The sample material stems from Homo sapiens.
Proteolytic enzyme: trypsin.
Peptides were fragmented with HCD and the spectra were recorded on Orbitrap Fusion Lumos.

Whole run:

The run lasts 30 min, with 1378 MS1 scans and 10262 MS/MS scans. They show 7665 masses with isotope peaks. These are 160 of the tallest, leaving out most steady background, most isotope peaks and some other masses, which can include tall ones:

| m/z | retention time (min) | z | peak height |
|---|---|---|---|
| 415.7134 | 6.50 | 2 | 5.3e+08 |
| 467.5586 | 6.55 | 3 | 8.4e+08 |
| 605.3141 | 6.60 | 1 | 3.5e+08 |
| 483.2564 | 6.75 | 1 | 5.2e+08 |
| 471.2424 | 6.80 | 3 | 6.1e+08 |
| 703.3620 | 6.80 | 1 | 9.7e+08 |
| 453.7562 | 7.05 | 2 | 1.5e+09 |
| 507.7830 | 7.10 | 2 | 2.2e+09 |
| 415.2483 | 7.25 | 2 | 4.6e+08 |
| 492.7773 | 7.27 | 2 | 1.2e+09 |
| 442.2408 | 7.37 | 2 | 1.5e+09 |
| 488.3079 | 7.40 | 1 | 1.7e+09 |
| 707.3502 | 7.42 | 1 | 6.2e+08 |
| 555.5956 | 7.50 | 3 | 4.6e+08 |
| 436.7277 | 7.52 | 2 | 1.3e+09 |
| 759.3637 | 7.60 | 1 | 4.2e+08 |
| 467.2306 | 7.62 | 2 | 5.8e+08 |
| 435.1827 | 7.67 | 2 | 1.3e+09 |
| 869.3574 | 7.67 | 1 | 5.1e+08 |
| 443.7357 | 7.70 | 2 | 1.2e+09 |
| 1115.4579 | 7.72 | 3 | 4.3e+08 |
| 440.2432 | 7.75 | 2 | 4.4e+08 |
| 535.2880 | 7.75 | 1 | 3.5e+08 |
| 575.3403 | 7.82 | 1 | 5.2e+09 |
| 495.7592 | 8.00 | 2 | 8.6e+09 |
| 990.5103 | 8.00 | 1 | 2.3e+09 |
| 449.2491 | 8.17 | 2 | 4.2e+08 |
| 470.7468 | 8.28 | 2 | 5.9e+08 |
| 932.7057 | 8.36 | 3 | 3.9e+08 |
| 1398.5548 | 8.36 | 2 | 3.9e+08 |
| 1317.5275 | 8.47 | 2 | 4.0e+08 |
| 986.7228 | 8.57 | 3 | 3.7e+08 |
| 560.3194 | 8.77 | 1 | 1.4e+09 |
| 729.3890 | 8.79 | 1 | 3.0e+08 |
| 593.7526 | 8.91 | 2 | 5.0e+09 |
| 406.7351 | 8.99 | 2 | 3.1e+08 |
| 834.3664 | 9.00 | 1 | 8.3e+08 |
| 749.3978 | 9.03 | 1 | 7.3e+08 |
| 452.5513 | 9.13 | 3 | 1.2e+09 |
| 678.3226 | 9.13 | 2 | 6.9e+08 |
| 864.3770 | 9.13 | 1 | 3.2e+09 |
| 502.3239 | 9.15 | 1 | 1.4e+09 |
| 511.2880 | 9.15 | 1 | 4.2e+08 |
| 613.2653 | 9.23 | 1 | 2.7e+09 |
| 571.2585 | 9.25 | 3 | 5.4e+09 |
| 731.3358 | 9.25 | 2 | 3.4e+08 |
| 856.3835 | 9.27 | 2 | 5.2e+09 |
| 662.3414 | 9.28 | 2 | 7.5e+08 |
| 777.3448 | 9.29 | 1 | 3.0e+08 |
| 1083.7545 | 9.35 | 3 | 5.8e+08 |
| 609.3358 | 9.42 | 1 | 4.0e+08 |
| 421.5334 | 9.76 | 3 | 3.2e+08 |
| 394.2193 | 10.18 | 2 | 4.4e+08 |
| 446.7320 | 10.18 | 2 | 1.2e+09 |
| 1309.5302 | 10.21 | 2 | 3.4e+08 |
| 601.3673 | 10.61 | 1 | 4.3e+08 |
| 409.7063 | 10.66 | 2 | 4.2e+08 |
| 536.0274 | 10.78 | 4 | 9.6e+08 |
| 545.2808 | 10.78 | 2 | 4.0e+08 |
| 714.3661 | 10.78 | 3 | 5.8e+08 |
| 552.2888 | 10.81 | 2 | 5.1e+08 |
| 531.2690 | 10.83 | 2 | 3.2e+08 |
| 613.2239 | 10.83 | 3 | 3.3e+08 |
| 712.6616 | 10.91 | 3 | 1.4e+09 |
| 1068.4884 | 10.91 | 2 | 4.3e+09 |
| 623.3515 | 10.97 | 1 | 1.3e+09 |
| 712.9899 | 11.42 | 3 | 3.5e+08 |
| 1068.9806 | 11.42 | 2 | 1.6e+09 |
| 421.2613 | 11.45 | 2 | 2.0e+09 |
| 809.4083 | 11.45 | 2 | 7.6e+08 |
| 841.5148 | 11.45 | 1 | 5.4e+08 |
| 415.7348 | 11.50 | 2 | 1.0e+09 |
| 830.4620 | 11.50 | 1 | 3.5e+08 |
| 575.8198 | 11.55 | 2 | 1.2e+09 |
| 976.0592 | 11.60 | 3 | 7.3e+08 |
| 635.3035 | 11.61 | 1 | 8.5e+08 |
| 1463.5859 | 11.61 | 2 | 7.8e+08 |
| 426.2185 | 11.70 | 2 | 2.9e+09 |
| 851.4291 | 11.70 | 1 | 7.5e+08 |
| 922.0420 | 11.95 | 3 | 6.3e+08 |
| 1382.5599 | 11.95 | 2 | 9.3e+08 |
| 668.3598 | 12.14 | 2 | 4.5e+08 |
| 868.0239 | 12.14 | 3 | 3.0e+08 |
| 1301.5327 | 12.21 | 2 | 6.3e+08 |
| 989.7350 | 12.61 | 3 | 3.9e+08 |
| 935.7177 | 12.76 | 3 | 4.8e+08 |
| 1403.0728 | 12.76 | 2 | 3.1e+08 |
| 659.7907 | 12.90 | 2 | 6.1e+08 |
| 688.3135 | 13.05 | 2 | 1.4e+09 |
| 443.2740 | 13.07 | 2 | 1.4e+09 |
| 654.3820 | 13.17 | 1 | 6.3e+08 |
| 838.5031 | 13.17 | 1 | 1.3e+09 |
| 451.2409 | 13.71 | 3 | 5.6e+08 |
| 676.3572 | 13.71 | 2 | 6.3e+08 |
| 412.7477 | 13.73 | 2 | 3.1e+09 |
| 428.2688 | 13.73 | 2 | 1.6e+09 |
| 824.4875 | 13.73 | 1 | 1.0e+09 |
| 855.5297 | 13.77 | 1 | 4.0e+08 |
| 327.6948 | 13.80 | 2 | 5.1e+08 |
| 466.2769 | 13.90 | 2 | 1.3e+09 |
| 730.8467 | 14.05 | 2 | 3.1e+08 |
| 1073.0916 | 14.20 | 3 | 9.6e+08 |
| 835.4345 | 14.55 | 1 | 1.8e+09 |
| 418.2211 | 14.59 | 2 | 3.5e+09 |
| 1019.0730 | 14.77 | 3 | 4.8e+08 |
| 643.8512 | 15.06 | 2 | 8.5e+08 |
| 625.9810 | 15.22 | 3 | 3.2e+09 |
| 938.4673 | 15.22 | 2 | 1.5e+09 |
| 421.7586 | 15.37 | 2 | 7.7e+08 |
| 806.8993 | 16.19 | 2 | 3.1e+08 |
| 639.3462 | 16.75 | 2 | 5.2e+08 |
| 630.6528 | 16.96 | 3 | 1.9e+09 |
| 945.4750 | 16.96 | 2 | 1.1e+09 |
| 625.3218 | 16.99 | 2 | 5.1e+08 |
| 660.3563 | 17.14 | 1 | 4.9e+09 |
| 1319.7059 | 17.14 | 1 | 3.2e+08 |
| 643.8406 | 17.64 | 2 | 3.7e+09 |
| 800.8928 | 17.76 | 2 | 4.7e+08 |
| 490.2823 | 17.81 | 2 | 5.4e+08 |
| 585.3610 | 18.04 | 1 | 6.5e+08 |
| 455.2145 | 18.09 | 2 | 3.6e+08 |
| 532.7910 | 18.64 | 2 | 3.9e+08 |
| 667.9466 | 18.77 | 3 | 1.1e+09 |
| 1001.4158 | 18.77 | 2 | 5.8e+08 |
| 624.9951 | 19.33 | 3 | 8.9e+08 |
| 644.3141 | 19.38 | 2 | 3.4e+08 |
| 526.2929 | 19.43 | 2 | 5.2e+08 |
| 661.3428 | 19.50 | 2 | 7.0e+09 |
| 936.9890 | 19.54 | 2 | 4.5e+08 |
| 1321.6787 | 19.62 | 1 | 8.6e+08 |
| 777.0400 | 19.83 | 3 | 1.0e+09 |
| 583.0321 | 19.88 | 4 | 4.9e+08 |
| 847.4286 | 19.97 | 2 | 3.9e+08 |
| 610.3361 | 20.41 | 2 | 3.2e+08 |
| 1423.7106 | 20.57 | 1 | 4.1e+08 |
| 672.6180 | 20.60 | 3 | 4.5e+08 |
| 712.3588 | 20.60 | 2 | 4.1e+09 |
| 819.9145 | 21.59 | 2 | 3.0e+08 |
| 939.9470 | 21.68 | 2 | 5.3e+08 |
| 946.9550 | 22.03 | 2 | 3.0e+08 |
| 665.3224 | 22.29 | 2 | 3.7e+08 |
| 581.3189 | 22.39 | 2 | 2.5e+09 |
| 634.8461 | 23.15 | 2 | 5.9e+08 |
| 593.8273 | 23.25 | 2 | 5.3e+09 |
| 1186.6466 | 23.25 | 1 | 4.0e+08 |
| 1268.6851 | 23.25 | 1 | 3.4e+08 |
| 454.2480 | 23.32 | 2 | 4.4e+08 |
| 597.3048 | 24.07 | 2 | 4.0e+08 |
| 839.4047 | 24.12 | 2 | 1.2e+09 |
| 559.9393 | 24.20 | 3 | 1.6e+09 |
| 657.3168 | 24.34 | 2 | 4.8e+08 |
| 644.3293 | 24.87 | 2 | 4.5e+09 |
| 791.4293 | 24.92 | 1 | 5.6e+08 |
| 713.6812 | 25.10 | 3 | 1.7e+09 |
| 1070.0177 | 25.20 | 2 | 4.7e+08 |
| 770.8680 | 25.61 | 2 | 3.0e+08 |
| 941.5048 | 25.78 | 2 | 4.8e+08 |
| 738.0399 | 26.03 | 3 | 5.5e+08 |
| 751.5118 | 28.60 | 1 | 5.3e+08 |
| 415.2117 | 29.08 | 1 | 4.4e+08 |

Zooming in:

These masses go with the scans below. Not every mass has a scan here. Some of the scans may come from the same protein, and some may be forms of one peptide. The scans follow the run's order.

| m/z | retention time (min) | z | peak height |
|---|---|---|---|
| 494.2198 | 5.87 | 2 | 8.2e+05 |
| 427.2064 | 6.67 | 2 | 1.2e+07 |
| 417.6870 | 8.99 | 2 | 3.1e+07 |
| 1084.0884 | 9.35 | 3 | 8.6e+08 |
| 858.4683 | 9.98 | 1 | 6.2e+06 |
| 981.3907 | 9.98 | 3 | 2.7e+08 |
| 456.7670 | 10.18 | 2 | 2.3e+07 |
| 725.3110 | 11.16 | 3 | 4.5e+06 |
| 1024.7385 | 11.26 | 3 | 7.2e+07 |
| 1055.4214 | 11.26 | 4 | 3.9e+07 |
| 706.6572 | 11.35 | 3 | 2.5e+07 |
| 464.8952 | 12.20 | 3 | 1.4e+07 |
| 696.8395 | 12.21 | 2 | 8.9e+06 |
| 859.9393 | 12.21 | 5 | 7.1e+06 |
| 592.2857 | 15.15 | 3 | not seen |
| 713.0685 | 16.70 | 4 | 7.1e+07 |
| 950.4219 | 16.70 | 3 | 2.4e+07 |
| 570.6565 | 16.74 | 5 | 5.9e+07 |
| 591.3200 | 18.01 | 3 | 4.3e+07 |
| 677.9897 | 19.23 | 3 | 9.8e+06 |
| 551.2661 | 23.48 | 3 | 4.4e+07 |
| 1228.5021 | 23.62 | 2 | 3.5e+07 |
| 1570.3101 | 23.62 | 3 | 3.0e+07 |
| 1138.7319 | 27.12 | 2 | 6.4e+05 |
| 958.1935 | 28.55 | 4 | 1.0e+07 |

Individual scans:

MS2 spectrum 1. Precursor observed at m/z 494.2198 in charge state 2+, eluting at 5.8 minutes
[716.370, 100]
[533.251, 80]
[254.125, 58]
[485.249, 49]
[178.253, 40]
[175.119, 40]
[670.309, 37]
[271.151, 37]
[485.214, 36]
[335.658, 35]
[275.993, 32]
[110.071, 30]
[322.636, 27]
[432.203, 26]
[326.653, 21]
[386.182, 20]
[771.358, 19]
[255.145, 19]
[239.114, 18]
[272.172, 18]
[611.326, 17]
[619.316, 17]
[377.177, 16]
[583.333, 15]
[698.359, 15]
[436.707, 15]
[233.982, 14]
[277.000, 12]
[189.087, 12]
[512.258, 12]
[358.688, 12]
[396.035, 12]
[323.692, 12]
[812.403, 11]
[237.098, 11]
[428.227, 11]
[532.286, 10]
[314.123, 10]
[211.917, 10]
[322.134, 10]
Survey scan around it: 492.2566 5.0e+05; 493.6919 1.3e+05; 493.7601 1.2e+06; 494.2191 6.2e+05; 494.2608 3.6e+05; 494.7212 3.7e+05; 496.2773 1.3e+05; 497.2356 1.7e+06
Assigned peaks:
y4	533.251
y1	175.119
y5	670.309
p-H2O++	485.214
y5++	335.658
Imm-H	110.071
y3	432.203
y5-H2O++	326.653
y6++	386.182
y6	771.358
y2-NH3	255.145
internal TH	239.114
y2	272.172
y6-H2O++	377.177
y7++	436.707
a2	189.087
Likeliest peptide: DTTHTC(cam)PR (0.99)

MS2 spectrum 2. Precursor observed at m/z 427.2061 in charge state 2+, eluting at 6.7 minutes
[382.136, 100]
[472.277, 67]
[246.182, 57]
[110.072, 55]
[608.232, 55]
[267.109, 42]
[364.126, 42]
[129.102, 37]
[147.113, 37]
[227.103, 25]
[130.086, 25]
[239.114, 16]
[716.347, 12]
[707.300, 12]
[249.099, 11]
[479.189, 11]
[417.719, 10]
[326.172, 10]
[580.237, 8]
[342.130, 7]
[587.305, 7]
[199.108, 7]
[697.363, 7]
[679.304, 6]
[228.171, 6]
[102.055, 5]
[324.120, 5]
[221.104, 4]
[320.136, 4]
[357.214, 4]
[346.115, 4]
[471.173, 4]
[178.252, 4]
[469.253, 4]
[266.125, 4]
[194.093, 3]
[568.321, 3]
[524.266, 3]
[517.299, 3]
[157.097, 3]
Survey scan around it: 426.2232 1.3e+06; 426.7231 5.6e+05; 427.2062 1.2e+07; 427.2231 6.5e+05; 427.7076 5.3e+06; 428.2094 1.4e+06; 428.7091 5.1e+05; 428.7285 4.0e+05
Assigned peaks:
b3	382.136
y4	472.277
y2	246.182
Imm-H	110.072
b5	608.232
b2	267.109
b3-H2O	364.126
y1-H2O	129.102
y1	147.113
internal PE	227.103
y1-NH3	130.086
a2	239.114
y6	716.347
b6	707.300
b2-H2O	249.099
b4	479.189
internal PEV	326.172
a5	580.237
internal EDP	342.130
y5	587.305
internal PE-CO	199.108
a6	679.304
y2-H2O	228.171
Imm-E	102.055
internal EDP-H2O	324.120
y3-H2O	357.214
internal EDPE	471.173
Likeliest peptide: HEDPEVK (0.99)

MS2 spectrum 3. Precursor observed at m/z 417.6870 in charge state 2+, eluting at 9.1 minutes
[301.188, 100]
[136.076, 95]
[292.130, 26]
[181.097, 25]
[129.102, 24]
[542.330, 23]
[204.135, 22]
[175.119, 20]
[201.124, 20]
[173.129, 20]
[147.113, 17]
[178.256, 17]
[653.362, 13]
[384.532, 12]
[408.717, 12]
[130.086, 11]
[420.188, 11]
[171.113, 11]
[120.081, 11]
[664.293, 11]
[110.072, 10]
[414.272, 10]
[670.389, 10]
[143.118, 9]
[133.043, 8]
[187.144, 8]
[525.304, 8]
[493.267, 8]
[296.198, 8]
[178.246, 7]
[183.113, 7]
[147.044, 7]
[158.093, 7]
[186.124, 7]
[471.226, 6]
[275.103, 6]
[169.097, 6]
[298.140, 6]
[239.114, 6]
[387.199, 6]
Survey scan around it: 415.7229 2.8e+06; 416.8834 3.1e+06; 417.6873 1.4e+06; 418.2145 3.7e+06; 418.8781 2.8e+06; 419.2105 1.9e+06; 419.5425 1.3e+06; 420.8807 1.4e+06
Assigned peaks: nothing assigned
Likeliest peptide: no reliable match

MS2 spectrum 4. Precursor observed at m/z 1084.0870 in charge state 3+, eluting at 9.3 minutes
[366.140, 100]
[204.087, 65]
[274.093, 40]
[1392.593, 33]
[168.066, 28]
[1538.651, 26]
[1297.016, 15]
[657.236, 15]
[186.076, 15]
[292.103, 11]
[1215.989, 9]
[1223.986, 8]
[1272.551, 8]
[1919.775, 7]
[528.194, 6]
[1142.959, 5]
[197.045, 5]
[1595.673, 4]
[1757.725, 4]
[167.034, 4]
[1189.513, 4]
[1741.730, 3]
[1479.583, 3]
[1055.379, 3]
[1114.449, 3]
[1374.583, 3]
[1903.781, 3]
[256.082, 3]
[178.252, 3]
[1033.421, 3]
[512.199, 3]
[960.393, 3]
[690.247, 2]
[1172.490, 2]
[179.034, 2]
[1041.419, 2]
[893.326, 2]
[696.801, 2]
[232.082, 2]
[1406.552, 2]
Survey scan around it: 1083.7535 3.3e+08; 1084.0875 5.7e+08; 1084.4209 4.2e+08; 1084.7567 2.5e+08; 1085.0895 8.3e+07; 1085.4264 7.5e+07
Assigned peaks: nothing assigned
Likeliest peptide: no confident match

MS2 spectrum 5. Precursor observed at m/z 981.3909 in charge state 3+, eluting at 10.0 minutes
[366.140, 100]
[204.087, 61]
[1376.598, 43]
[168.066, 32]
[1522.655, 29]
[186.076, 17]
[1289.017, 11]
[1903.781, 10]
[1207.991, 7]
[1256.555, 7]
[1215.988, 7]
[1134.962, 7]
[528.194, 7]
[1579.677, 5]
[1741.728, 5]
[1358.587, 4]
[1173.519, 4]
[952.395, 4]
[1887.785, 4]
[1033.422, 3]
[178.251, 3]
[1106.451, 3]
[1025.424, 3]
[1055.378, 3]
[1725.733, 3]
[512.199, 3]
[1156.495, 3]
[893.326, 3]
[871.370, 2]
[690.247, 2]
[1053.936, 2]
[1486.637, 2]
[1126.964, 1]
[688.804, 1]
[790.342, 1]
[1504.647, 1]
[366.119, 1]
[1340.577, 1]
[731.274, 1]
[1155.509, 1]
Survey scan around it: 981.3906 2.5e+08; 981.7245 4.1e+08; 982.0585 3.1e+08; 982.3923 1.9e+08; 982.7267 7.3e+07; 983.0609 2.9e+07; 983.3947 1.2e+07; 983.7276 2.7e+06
Assigned peaks: nothing assigned
Likeliest peptide: unknown

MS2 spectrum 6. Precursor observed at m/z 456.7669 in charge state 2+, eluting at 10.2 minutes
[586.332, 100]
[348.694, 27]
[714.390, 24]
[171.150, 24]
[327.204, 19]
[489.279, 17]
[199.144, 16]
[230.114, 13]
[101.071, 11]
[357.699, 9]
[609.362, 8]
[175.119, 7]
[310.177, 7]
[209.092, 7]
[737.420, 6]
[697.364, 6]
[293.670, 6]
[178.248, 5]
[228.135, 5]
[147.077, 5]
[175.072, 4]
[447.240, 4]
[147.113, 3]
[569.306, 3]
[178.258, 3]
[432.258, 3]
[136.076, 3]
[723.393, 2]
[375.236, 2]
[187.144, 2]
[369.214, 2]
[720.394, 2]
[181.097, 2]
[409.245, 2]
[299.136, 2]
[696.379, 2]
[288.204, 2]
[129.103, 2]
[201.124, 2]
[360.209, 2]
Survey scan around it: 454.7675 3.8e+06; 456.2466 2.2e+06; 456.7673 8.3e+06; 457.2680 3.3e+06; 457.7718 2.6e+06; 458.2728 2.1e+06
Assigned peaks:
y6	586.332
y7-H2O++	348.694
y7	714.390
a2	171.150
b3	327.204
y5	489.279
b2	199.144
Imm-Q	101.071
y7++	357.699
y1	175.119
b3-NH3	310.177
y7-NH3	697.364
y6++	293.670
internal VQ	228.135
y6-NH3	569.306
y4	432.258
y3	375.236
internal PGGS	299.136
y7-H2O	696.379
y2	288.204
internal SL	201.124
Likeliest peptide: VVQPGGSLR (0.99)

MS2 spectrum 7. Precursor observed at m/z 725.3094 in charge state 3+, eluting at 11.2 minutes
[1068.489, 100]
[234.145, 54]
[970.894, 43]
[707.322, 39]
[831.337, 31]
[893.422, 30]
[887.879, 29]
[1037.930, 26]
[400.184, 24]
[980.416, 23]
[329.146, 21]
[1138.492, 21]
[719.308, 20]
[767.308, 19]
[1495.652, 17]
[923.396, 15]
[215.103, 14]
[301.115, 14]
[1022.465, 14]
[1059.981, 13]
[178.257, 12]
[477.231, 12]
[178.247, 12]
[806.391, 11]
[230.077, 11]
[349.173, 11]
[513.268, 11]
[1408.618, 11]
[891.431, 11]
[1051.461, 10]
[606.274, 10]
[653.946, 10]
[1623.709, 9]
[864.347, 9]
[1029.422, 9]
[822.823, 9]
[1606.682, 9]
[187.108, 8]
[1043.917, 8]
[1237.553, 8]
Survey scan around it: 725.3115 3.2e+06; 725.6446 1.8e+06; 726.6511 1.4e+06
Assigned peaks: nothing assigned
Likeliest peptide: not identified

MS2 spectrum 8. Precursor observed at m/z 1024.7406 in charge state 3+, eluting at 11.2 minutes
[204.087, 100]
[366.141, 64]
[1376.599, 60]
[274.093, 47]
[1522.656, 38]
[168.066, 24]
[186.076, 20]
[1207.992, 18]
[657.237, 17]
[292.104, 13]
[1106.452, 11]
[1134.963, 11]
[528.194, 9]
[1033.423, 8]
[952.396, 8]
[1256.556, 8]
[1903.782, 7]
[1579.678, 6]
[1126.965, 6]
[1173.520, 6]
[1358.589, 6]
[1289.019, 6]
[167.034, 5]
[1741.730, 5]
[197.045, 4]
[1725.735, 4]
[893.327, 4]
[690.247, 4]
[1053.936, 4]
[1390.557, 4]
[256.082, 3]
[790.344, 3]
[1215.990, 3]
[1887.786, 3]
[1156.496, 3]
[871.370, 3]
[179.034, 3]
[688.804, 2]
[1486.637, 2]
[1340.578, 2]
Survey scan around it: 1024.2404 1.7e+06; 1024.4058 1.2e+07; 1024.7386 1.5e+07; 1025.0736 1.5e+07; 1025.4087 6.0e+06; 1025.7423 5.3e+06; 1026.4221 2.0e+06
Assigned peaks: nothing assigned
Likeliest peptide: no peptide assigned

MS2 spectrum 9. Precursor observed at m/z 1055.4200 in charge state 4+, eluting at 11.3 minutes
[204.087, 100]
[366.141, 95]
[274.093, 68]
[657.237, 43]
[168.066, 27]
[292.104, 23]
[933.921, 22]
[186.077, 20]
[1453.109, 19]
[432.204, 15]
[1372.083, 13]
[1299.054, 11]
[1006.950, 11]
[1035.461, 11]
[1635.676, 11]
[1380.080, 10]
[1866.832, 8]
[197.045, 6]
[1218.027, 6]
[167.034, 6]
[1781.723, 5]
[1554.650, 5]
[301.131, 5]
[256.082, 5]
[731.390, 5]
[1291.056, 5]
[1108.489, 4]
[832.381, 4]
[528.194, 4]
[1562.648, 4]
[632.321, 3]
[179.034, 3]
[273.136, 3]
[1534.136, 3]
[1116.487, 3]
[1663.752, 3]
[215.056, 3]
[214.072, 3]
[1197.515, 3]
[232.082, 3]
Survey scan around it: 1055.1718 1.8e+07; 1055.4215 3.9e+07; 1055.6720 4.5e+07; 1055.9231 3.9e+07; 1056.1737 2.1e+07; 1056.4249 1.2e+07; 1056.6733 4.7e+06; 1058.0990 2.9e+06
Assigned peaks:
HexNAc oxonium	204.087
HexHexNAc oxonium	366.141
NeuAc-H2O oxonium	274.093
HexHexNAcNeuAc oxonium	657.237
HexNAc-2H2O oxonium	168.066
NeuAc oxonium	292.104
Y1++	933.921
HexNAc-H2O oxonium	186.077
y3	432.204
Y1+Fuc++	1006.950
Y2++	1035.461
Y1	1866.832
b2	301.131
y6	731.390
Y2+Fuc++	1108.489
Y0++	832.381
Hex2HexNAc oxonium	528.194
y5	632.321
a2	273.136
Y3++	1116.487
Y0	1663.752
Y4++	1197.515
Likeliest peptide: HYTN(HexNAc5Hex5Fuc1NeuAc2)SSQDVTVPC(cam)R at M+1 (0.90)

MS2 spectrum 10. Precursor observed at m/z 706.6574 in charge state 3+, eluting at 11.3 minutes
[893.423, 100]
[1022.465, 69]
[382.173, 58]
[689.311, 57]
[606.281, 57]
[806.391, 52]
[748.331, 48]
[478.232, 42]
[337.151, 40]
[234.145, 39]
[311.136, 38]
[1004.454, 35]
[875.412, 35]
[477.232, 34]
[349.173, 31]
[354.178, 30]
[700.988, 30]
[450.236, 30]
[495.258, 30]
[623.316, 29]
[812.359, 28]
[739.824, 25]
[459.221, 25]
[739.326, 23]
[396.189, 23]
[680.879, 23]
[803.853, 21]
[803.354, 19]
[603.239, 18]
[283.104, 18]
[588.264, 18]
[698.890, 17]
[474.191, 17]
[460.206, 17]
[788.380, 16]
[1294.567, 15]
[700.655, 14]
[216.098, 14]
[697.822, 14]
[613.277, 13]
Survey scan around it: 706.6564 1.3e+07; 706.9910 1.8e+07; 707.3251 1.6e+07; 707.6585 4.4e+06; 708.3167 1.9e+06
Assigned peaks: nothing assigned
Likeliest peptide: no reliable match

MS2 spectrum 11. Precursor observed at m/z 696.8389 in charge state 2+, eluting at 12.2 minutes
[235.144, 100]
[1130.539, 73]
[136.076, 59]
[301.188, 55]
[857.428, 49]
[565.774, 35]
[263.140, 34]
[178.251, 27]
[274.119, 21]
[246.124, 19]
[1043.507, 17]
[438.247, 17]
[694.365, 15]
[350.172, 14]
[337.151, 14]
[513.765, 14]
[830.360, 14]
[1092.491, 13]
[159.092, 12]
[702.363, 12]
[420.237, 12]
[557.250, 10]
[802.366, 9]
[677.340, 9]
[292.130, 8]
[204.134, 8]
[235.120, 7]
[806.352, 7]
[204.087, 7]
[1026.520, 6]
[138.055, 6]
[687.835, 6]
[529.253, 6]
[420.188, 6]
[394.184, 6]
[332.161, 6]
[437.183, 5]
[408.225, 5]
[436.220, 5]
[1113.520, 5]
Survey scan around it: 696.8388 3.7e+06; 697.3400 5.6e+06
Assigned peaks:
a2	235.144
y9	1130.539
Imm-Y	136.076
y3	301.188
y7	857.428
y9++	565.774
b2	263.140
internal SW	274.119
internal SW-CO	246.124
y8	1043.507
y4	438.247
y6	694.365
b3	350.172
b8	1092.491
Imm-W	159.092
y4-H2O	420.237
internal YQQH	557.250
y6-NH3	677.340
internal YQ	292.130
y2	204.134
internal HP	235.120
p-H2O++	687.835
internal YQQ	420.188
internal QQH	394.184
b3-H2O	332.161
internal SWY	437.183
y9-NH3	1113.520
Likeliest peptide: YVSWYQQHPGK (0.99)

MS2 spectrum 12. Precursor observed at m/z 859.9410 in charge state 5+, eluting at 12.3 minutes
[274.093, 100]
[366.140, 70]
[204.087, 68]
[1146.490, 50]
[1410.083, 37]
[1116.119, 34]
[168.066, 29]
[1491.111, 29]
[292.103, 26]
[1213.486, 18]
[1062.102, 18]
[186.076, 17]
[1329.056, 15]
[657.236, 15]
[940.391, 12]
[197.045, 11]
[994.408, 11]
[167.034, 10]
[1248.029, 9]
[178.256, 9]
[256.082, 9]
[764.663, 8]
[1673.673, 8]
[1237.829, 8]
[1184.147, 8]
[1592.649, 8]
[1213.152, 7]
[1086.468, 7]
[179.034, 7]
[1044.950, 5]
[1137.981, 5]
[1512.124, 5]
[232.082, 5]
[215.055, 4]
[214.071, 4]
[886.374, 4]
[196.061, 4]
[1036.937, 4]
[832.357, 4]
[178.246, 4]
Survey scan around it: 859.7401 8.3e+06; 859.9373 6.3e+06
Assigned peaks: nothing assigned
Likeliest peptide: none found

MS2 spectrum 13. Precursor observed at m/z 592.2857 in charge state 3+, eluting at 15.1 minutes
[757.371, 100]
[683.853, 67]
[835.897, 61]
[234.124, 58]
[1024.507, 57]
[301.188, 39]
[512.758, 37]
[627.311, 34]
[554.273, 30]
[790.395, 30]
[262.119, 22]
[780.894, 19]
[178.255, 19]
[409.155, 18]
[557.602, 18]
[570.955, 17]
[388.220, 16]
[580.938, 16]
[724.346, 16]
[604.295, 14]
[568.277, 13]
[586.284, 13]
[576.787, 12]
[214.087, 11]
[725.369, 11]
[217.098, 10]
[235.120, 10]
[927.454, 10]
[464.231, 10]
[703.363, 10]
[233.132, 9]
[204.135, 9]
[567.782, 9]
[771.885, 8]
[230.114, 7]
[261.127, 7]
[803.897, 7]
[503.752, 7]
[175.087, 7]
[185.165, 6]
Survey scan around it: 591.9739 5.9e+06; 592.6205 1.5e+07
Assigned peaks:
y14++	757.371
y13++	683.853
a2	234.124
y10	1024.507
y3	301.188
y10++	512.758
y12++	627.311
y15+++	554.273
y8	790.395
b2	262.119
b3	409.155
p-CH4SO+++	570.955
y4	388.220
y6	604.295
y11-NH3++	568.277
b10++	586.284
y11++	576.787
y14-CH4SO++	725.369
internal PH	235.120
y9	927.454
y9++	464.231
y7	703.363
internal M(ox)L-CO	233.132
y2	204.135
y11-H2O++	567.782
internal TQ	230.114
internal M(ox)L	261.127
y10-H2O++	503.752
Likeliest peptide: NFM(ox)LTQPHSVSESPGK (0.99)

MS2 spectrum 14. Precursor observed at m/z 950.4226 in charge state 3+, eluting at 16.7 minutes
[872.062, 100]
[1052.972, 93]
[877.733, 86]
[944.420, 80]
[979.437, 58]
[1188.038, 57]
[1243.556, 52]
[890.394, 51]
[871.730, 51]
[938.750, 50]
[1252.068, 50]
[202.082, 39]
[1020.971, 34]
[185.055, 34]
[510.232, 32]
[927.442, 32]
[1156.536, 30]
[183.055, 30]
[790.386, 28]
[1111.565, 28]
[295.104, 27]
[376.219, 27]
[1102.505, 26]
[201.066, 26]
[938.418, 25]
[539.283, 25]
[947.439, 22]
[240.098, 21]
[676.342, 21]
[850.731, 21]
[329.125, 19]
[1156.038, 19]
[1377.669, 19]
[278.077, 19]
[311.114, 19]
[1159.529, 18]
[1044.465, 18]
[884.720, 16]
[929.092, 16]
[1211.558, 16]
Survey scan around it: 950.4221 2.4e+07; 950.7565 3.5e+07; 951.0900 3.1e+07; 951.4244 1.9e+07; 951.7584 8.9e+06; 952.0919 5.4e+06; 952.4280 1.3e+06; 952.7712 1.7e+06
Assigned peaks:
y17++	1052.972
y22+++	877.733
p-H2O+++	944.420
b8	979.437
y20++	1188.038
y21-NH3++	1243.556
y21++	1252.068
y17-CH4SO++	1020.971
y7	927.442
y20-CH4SO++ isotope	1156.536
y6	790.386
y9	1111.565
y3	376.219
y18++	1102.505
y4	539.283
y5	676.342
b2-H2O	329.125
y20-CH4SO++	1156.038
y11	1377.669
y19++	1159.529
y17-NH3++	1044.465
p-CH4SO+++	929.092
Likeliest peptide: W(diox)QQGNVFSC(cam)SVM(ox)HEALHNHYTQK (0.90)

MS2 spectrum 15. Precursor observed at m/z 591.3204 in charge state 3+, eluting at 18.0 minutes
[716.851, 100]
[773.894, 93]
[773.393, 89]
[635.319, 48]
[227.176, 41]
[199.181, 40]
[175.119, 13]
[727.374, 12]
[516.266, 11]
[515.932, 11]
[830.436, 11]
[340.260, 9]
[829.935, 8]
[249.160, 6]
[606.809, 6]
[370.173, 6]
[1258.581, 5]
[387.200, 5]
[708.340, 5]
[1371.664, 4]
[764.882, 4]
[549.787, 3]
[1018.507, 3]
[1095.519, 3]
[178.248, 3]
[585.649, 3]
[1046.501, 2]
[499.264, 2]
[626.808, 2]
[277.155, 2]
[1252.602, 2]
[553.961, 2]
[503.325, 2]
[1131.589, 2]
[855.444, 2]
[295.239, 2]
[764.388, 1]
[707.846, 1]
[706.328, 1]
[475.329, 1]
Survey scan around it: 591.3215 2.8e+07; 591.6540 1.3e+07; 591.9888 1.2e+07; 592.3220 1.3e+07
Assigned peaks:
y13++	716.851
y14++ isotope	773.894
y14++	773.393
y12++	635.319
b2	227.176
a2	199.181
y1	175.119
y7	727.374
y14+++ isotope	516.266
y14+++	515.932
y15++ isotope	830.436
b3	340.260
y15++	829.935
internal IY-CO	249.160
y11++	606.809
y3-NH3	370.173
y3	387.200
y13-NH3++	708.340
y14-NH3++	764.882
y10++	549.787
p-NH3+++	585.649
y12-NH3++	626.808
internal IY	277.155
y12-NH3	1252.602
b4	503.325
y14-H2O++	764.388
y13-H2O++	707.846
a4	475.329
Likeliest peptide: LLIYGNSNR(me)PSGVPDR (0.70)

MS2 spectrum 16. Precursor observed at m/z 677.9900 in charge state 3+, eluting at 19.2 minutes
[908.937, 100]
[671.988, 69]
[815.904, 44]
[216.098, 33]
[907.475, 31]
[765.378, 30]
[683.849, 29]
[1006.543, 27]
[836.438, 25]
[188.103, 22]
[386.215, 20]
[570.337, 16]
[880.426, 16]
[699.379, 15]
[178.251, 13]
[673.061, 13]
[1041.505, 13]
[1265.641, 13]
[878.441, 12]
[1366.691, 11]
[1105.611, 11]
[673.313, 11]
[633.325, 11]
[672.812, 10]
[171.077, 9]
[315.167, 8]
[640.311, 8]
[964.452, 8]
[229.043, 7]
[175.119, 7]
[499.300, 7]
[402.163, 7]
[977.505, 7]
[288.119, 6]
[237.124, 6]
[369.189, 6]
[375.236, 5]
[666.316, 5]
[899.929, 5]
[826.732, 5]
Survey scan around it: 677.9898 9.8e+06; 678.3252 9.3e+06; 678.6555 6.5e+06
Assigned peaks:
y16++	908.937
p-H2O+++	671.988
y14++	815.904
b2	216.098
y8	907.475
y13++	765.378
y12++	683.849
y9	1006.543
y7	836.438
a2	188.103
y3	386.215
y5	570.337
y15++	880.426
y6	699.379
y11	1265.641
y12	1366.691
y10	1105.611
y11++	633.325
y1	175.119
y4	499.300
b4	402.163
internal TGE	288.119
y3-NH3	369.189
y16-H2O++	899.929
Likeliest peptide: NTGETYTC(cam)VVAHEALPNR (0.99)

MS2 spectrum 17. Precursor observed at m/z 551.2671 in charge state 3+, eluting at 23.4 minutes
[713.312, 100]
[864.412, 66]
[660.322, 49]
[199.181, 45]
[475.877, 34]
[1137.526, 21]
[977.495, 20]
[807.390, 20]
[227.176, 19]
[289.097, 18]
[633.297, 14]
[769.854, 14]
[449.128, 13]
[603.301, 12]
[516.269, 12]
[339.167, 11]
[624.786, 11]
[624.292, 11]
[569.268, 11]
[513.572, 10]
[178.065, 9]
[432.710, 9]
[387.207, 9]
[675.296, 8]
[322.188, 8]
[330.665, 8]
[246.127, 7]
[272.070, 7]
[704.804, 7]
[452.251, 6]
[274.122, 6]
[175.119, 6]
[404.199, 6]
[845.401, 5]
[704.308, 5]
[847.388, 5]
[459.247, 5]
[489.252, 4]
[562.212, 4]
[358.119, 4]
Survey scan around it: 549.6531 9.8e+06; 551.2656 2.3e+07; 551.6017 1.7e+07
Assigned peaks:
y12++	713.312
y8	864.412
y6	660.322
a2	199.181
y12+++	475.877
y10	1137.526
y9	977.495
y7	807.390
b2	227.176
internal C(cam)Q	289.097
y11++	633.297
y13++	769.854
internal C(cam)QC(cam)	449.128
y5	603.301
y4	516.269
y11-NH3++	624.786
y11-H2O++	624.292
y10++	569.268
y13+++	513.572
y8++	432.710
b3	387.207
b5	675.296
y2	322.188
y6++	330.665
internal LC(cam)-CO	246.127
y12-NH3++	704.804
internal LC(cam)	274.122
y1	175.119
y7++	404.199
b7	845.401
y12-H2O++	704.308
y8-NH3	847.388
y3	459.247
y9++	489.252
internal LC(cam)QC(cam)	562.212
Likeliest peptide: LLC(cam)QC(cam)LGFGSGHFR (0.99)

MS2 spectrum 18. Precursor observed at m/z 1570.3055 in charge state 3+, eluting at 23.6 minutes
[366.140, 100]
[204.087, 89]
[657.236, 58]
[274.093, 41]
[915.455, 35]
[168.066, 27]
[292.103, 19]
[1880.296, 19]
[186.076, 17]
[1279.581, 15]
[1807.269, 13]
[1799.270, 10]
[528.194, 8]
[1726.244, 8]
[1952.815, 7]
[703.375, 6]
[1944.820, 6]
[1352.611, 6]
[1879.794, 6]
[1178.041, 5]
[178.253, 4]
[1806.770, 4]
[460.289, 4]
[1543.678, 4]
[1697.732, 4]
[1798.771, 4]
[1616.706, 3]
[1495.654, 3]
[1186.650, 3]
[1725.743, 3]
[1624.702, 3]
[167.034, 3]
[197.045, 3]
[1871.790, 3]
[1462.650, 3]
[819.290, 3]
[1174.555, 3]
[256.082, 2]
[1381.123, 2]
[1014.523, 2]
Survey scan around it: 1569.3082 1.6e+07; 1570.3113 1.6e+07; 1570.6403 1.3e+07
Assigned peaks:
HexHexNAc oxonium	366.140
HexNAc oxonium	204.087
y8	915.455
HexNAc-2H2O oxonium	168.066
HexNAc-H2O oxonium	186.076
Y1++	1279.581
Hex2HexNAc oxonium	528.194
y6	703.375
Y0++	1178.041
y4	460.289
y13	1495.654
y10	1174.555
Y2++	1381.123
y9	1014.523
Likeliest peptide: GLTFQQNASSM(ox)C(cam)VPDQDTAIR with an N-glycan of about 2353 Da, composition not settled, taking the precursor as the M+1 isotope peak (0.90)

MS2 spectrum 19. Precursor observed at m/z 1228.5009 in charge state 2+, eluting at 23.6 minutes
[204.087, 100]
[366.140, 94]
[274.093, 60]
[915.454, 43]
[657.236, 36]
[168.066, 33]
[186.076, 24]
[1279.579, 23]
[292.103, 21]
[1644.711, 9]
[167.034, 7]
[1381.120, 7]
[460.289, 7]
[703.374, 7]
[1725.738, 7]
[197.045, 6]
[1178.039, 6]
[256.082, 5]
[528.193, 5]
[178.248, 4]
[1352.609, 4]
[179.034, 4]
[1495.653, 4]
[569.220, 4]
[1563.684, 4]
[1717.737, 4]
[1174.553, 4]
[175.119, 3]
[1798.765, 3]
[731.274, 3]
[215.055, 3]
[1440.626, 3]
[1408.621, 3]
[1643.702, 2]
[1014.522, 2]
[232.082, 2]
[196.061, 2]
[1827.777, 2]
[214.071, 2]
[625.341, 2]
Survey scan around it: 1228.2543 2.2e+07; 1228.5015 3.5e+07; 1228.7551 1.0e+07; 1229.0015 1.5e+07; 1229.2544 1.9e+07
Assigned peaks: nothing assigned
Likeliest peptide: none found

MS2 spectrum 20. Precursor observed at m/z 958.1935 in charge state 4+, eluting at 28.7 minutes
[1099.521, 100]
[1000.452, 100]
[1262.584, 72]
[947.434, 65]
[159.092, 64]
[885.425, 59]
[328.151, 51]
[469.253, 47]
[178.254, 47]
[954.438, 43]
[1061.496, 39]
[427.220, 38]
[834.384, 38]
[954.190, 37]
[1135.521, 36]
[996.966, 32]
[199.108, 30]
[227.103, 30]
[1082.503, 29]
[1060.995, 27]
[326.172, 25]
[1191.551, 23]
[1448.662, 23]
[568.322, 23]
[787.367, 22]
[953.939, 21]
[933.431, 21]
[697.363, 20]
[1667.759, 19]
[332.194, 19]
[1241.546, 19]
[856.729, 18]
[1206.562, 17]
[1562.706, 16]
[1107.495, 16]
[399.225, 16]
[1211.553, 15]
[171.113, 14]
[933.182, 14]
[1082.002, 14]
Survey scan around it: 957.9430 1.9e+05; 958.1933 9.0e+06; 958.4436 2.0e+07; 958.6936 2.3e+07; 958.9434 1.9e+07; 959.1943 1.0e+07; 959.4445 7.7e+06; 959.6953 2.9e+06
Assigned peaks: nothing assigned
Likeliest peptide: unidentified

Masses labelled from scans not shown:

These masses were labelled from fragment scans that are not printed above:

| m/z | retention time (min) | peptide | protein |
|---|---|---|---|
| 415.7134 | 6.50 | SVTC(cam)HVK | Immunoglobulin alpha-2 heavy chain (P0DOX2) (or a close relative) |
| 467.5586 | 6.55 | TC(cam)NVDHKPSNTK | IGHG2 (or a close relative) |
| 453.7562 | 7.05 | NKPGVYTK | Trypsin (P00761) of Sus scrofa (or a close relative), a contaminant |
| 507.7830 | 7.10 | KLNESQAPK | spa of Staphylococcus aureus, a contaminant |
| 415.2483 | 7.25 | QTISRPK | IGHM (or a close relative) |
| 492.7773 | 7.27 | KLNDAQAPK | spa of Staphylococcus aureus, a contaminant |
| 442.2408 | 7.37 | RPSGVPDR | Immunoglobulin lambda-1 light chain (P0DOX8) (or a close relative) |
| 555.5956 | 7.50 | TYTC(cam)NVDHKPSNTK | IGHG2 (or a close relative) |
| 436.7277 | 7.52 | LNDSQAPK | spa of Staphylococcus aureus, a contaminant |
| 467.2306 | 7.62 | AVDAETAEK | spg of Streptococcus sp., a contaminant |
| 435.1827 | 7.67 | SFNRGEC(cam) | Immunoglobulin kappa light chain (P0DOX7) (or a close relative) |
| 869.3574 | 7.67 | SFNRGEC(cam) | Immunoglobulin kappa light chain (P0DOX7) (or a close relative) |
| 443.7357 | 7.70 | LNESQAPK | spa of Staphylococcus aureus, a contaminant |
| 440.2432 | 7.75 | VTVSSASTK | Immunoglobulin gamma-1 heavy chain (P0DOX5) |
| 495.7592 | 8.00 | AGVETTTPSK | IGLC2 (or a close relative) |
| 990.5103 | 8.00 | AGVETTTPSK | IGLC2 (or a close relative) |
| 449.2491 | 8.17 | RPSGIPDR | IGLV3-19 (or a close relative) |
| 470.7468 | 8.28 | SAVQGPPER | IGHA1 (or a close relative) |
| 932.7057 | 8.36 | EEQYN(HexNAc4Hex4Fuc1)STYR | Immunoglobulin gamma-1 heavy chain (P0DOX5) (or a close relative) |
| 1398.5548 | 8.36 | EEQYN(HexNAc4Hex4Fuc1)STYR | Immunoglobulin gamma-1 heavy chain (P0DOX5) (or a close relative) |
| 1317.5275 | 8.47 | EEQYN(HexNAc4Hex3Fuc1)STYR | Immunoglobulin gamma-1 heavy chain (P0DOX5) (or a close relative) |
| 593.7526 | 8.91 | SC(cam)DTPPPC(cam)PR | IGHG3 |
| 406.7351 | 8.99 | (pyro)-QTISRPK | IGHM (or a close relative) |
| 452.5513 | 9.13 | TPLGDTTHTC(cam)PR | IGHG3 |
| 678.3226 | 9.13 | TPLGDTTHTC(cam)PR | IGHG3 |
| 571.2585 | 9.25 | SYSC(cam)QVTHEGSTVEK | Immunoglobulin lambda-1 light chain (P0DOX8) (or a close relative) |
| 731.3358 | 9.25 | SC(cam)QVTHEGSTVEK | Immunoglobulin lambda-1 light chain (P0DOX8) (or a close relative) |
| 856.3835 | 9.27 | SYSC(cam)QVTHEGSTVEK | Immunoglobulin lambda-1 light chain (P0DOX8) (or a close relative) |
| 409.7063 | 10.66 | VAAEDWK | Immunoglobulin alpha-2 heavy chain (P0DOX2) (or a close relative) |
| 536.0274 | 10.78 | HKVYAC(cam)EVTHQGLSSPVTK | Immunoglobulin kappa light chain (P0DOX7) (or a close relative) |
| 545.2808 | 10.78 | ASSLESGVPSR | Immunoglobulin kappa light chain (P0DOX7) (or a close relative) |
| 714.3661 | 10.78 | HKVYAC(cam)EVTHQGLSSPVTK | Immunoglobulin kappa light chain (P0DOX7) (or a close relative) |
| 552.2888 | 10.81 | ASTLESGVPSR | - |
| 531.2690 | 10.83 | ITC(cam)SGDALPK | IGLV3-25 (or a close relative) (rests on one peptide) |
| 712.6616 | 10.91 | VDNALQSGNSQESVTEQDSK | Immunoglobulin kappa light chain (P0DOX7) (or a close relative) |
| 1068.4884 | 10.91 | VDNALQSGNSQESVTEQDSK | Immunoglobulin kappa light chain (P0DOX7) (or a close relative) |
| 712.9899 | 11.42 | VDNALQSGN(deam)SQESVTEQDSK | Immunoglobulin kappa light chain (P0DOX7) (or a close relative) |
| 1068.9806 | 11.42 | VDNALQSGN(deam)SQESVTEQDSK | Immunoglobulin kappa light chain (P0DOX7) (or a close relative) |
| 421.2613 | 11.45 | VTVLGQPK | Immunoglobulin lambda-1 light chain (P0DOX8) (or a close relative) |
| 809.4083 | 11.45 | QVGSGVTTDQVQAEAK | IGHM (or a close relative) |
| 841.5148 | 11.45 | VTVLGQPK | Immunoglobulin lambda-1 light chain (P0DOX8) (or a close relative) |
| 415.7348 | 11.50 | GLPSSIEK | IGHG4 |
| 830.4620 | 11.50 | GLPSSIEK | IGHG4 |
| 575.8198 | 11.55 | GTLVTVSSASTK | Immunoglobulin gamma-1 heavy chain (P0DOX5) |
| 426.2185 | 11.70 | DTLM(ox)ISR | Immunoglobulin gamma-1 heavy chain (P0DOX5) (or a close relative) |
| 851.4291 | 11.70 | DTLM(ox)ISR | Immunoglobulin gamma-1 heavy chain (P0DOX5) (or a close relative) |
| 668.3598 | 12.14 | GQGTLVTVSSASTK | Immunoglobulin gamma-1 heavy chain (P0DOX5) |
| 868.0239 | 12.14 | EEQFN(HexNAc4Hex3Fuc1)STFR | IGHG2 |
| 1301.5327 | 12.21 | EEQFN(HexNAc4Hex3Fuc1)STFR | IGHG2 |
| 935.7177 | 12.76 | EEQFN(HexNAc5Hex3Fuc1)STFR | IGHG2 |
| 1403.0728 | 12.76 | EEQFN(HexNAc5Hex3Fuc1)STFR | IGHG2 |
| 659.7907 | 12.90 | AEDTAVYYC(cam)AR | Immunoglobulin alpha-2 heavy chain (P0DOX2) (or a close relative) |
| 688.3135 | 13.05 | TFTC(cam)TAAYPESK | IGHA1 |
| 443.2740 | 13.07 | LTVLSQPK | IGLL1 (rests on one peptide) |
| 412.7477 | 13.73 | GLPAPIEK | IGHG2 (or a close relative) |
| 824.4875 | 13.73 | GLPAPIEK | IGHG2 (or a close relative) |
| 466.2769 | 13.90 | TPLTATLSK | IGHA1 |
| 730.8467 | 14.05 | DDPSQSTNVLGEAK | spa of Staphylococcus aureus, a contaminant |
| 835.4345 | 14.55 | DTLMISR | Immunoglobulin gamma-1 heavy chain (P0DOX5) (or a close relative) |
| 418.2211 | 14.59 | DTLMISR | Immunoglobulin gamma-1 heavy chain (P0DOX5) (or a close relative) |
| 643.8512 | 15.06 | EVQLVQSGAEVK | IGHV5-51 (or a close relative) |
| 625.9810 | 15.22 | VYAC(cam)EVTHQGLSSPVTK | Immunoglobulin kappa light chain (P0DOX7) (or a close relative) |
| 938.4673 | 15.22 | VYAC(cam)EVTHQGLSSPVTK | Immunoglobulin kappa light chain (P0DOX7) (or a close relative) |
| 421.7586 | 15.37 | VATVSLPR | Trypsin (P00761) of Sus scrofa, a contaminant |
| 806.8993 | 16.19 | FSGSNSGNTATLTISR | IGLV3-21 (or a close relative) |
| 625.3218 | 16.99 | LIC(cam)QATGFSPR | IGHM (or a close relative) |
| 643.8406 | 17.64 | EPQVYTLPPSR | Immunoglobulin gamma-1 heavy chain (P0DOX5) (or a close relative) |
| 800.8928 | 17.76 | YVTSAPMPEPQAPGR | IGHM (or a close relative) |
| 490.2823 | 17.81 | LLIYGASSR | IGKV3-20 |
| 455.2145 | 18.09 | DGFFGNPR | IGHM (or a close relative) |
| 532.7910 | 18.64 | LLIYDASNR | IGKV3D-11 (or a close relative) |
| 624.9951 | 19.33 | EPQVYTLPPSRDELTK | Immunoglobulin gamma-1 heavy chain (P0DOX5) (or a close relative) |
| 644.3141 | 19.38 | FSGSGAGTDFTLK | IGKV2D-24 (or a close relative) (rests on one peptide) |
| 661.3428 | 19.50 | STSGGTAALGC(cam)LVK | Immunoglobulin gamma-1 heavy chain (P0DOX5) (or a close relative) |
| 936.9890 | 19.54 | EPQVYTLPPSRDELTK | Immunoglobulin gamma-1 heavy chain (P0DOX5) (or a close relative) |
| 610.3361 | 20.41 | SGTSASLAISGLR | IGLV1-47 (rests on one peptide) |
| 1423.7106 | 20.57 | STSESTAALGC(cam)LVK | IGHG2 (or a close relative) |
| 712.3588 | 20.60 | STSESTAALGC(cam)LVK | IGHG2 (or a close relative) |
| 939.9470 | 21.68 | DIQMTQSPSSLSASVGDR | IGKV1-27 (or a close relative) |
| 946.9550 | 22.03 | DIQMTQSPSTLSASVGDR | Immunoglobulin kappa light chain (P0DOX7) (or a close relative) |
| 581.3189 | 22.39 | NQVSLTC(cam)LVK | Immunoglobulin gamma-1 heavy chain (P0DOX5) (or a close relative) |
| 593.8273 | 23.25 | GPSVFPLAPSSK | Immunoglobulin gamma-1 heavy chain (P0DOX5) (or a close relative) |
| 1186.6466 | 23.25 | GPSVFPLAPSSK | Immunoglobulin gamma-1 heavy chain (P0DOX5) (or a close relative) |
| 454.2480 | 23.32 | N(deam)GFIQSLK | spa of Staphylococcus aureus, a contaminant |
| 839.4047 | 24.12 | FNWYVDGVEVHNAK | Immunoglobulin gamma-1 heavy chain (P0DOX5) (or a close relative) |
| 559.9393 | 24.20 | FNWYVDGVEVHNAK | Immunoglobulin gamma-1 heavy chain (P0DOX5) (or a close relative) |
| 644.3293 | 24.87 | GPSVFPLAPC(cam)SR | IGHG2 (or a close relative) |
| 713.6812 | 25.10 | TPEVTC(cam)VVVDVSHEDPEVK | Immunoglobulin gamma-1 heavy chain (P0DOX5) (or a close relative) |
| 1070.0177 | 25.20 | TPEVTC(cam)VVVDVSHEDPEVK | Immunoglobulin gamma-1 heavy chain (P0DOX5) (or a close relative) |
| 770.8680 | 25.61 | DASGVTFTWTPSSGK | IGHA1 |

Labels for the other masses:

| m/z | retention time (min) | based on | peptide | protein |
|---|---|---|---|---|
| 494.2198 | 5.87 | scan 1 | DTTHTC(cam)PR | IGHG3 |
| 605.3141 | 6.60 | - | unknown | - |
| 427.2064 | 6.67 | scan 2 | HEDPEVK | Immunoglobulin gamma-1 heavy chain (P0DOX5) (or a close relative) |
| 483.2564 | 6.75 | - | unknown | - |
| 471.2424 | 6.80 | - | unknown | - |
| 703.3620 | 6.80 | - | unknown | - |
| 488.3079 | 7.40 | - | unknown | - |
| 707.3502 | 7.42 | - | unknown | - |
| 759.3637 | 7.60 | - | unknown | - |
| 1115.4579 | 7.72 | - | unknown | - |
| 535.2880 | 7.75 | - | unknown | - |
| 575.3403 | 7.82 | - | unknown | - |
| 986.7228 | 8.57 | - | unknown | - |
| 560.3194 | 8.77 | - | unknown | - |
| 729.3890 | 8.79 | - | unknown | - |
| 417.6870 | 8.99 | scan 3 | unknown | - |
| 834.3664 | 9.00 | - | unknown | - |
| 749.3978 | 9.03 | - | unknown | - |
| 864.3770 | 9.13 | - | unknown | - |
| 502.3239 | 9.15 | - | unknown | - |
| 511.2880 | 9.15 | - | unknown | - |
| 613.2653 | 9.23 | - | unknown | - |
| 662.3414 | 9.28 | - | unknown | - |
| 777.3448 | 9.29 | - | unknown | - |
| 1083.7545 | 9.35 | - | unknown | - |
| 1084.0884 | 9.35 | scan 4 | unknown | - |
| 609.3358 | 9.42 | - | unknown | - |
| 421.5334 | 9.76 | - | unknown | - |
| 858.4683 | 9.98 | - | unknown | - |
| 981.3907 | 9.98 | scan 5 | unknown | - |
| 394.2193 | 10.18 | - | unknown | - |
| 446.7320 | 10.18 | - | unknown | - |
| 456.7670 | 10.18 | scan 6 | VVQPGGSLR | IGHV3-43D (or a close relative) |
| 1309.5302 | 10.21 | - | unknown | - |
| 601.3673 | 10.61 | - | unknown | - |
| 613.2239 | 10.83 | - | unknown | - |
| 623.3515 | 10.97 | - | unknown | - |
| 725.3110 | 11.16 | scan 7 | unknown | - |
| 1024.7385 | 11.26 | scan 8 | unknown | - |
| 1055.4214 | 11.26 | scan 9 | HYTN(HexNAc5Hex5Fuc1NeuAc2)SSQDVTVPC(cam)R at M+1 | Immunoglobulin alpha-2 heavy chain (P0DOX2) (or a close relative) |
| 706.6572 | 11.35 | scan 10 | unknown | - |
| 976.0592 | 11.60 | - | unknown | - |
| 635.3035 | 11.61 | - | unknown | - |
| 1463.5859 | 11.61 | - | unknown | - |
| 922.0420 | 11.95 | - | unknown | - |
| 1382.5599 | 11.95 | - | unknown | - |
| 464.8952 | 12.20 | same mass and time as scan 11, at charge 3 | YVSWYQQHPGK | IGLV2-11 (or a close relative) |
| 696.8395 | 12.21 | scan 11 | YVSWYQQHPGK | IGLV2-11 (or a close relative) |
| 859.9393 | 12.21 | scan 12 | unknown | - |
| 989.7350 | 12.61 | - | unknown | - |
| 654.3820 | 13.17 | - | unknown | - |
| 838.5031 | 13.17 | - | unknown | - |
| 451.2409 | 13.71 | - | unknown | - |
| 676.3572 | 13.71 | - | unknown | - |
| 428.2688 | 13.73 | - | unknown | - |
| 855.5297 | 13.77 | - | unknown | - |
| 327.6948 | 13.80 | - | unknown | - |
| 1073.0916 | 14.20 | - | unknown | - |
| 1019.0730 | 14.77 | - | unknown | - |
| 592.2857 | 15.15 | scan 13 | NFM(ox)LTQPHSVSESPGK | IGLV6-57 |
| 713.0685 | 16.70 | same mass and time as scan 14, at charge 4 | W(diox)QQGNVFSC(cam)SVM(ox)HEALHNHYTQK | Immunoglobulin gamma-1 heavy chain (P0DOX5) (or a close relative) |
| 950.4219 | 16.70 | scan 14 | W(diox)QQGNVFSC(cam)SVM(ox)HEALHNHYTQK | Immunoglobulin gamma-1 heavy chain (P0DOX5) (or a close relative) |
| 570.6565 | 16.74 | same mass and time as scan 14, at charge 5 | W(diox)QQGNVFSC(cam)SVM(ox)HEALHNHYTQK | Immunoglobulin gamma-1 heavy chain (P0DOX5) (or a close relative) |
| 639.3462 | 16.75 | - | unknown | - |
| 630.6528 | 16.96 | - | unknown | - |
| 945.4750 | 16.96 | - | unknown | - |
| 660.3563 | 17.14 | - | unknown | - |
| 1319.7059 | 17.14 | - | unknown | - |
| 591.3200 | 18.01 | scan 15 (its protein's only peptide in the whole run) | LLIYGNSNR(me)PSGVPDR (uncertain) | IGLV1-40, if the peptide is right (rests on one peptide) |
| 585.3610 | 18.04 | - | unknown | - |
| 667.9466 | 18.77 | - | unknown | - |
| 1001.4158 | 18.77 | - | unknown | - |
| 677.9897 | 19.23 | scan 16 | NTGETYTC(cam)VVAHEALPNR | IGHM |
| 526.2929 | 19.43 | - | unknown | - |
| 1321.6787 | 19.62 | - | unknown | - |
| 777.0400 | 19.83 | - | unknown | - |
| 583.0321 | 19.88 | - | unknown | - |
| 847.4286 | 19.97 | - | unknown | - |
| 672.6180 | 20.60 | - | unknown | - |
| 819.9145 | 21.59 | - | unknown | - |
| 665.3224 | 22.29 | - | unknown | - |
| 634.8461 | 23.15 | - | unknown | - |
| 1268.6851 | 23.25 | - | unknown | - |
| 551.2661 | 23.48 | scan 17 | LLC(cam)QC(cam)LGFGSGHFR | FN1 |
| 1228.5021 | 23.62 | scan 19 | unknown | - |
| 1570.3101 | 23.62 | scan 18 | GLTFQQNASSM(ox)C(cam)VPDQDTAIR plus an N-glycan near 2353 Da; its composition is open, taking the precursor as the M+1 isotope peak | IGHM (or a close relative) |
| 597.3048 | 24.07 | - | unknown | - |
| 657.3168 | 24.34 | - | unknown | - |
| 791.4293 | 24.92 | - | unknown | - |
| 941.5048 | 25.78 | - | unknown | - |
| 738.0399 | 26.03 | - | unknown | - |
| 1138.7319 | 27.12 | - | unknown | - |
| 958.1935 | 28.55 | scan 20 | unknown | - |
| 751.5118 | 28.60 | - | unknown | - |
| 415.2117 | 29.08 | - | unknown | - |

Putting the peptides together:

- Scans 2 and 14: 2 peptides of Immunoglobulin gamma-1 heavy chain (P0DOX5). These scans cover residues 270-276 and 419-441 of its 449 residues. Each could also come from a close relative.
- Scans 16 and 18: 2 peptides of Immunoglobulin heavy constant mu (IGHM, P01871). These scans cover residues 203-223 and 406-423 of its 474 residues. 1 of the peptides could also come from a close relative.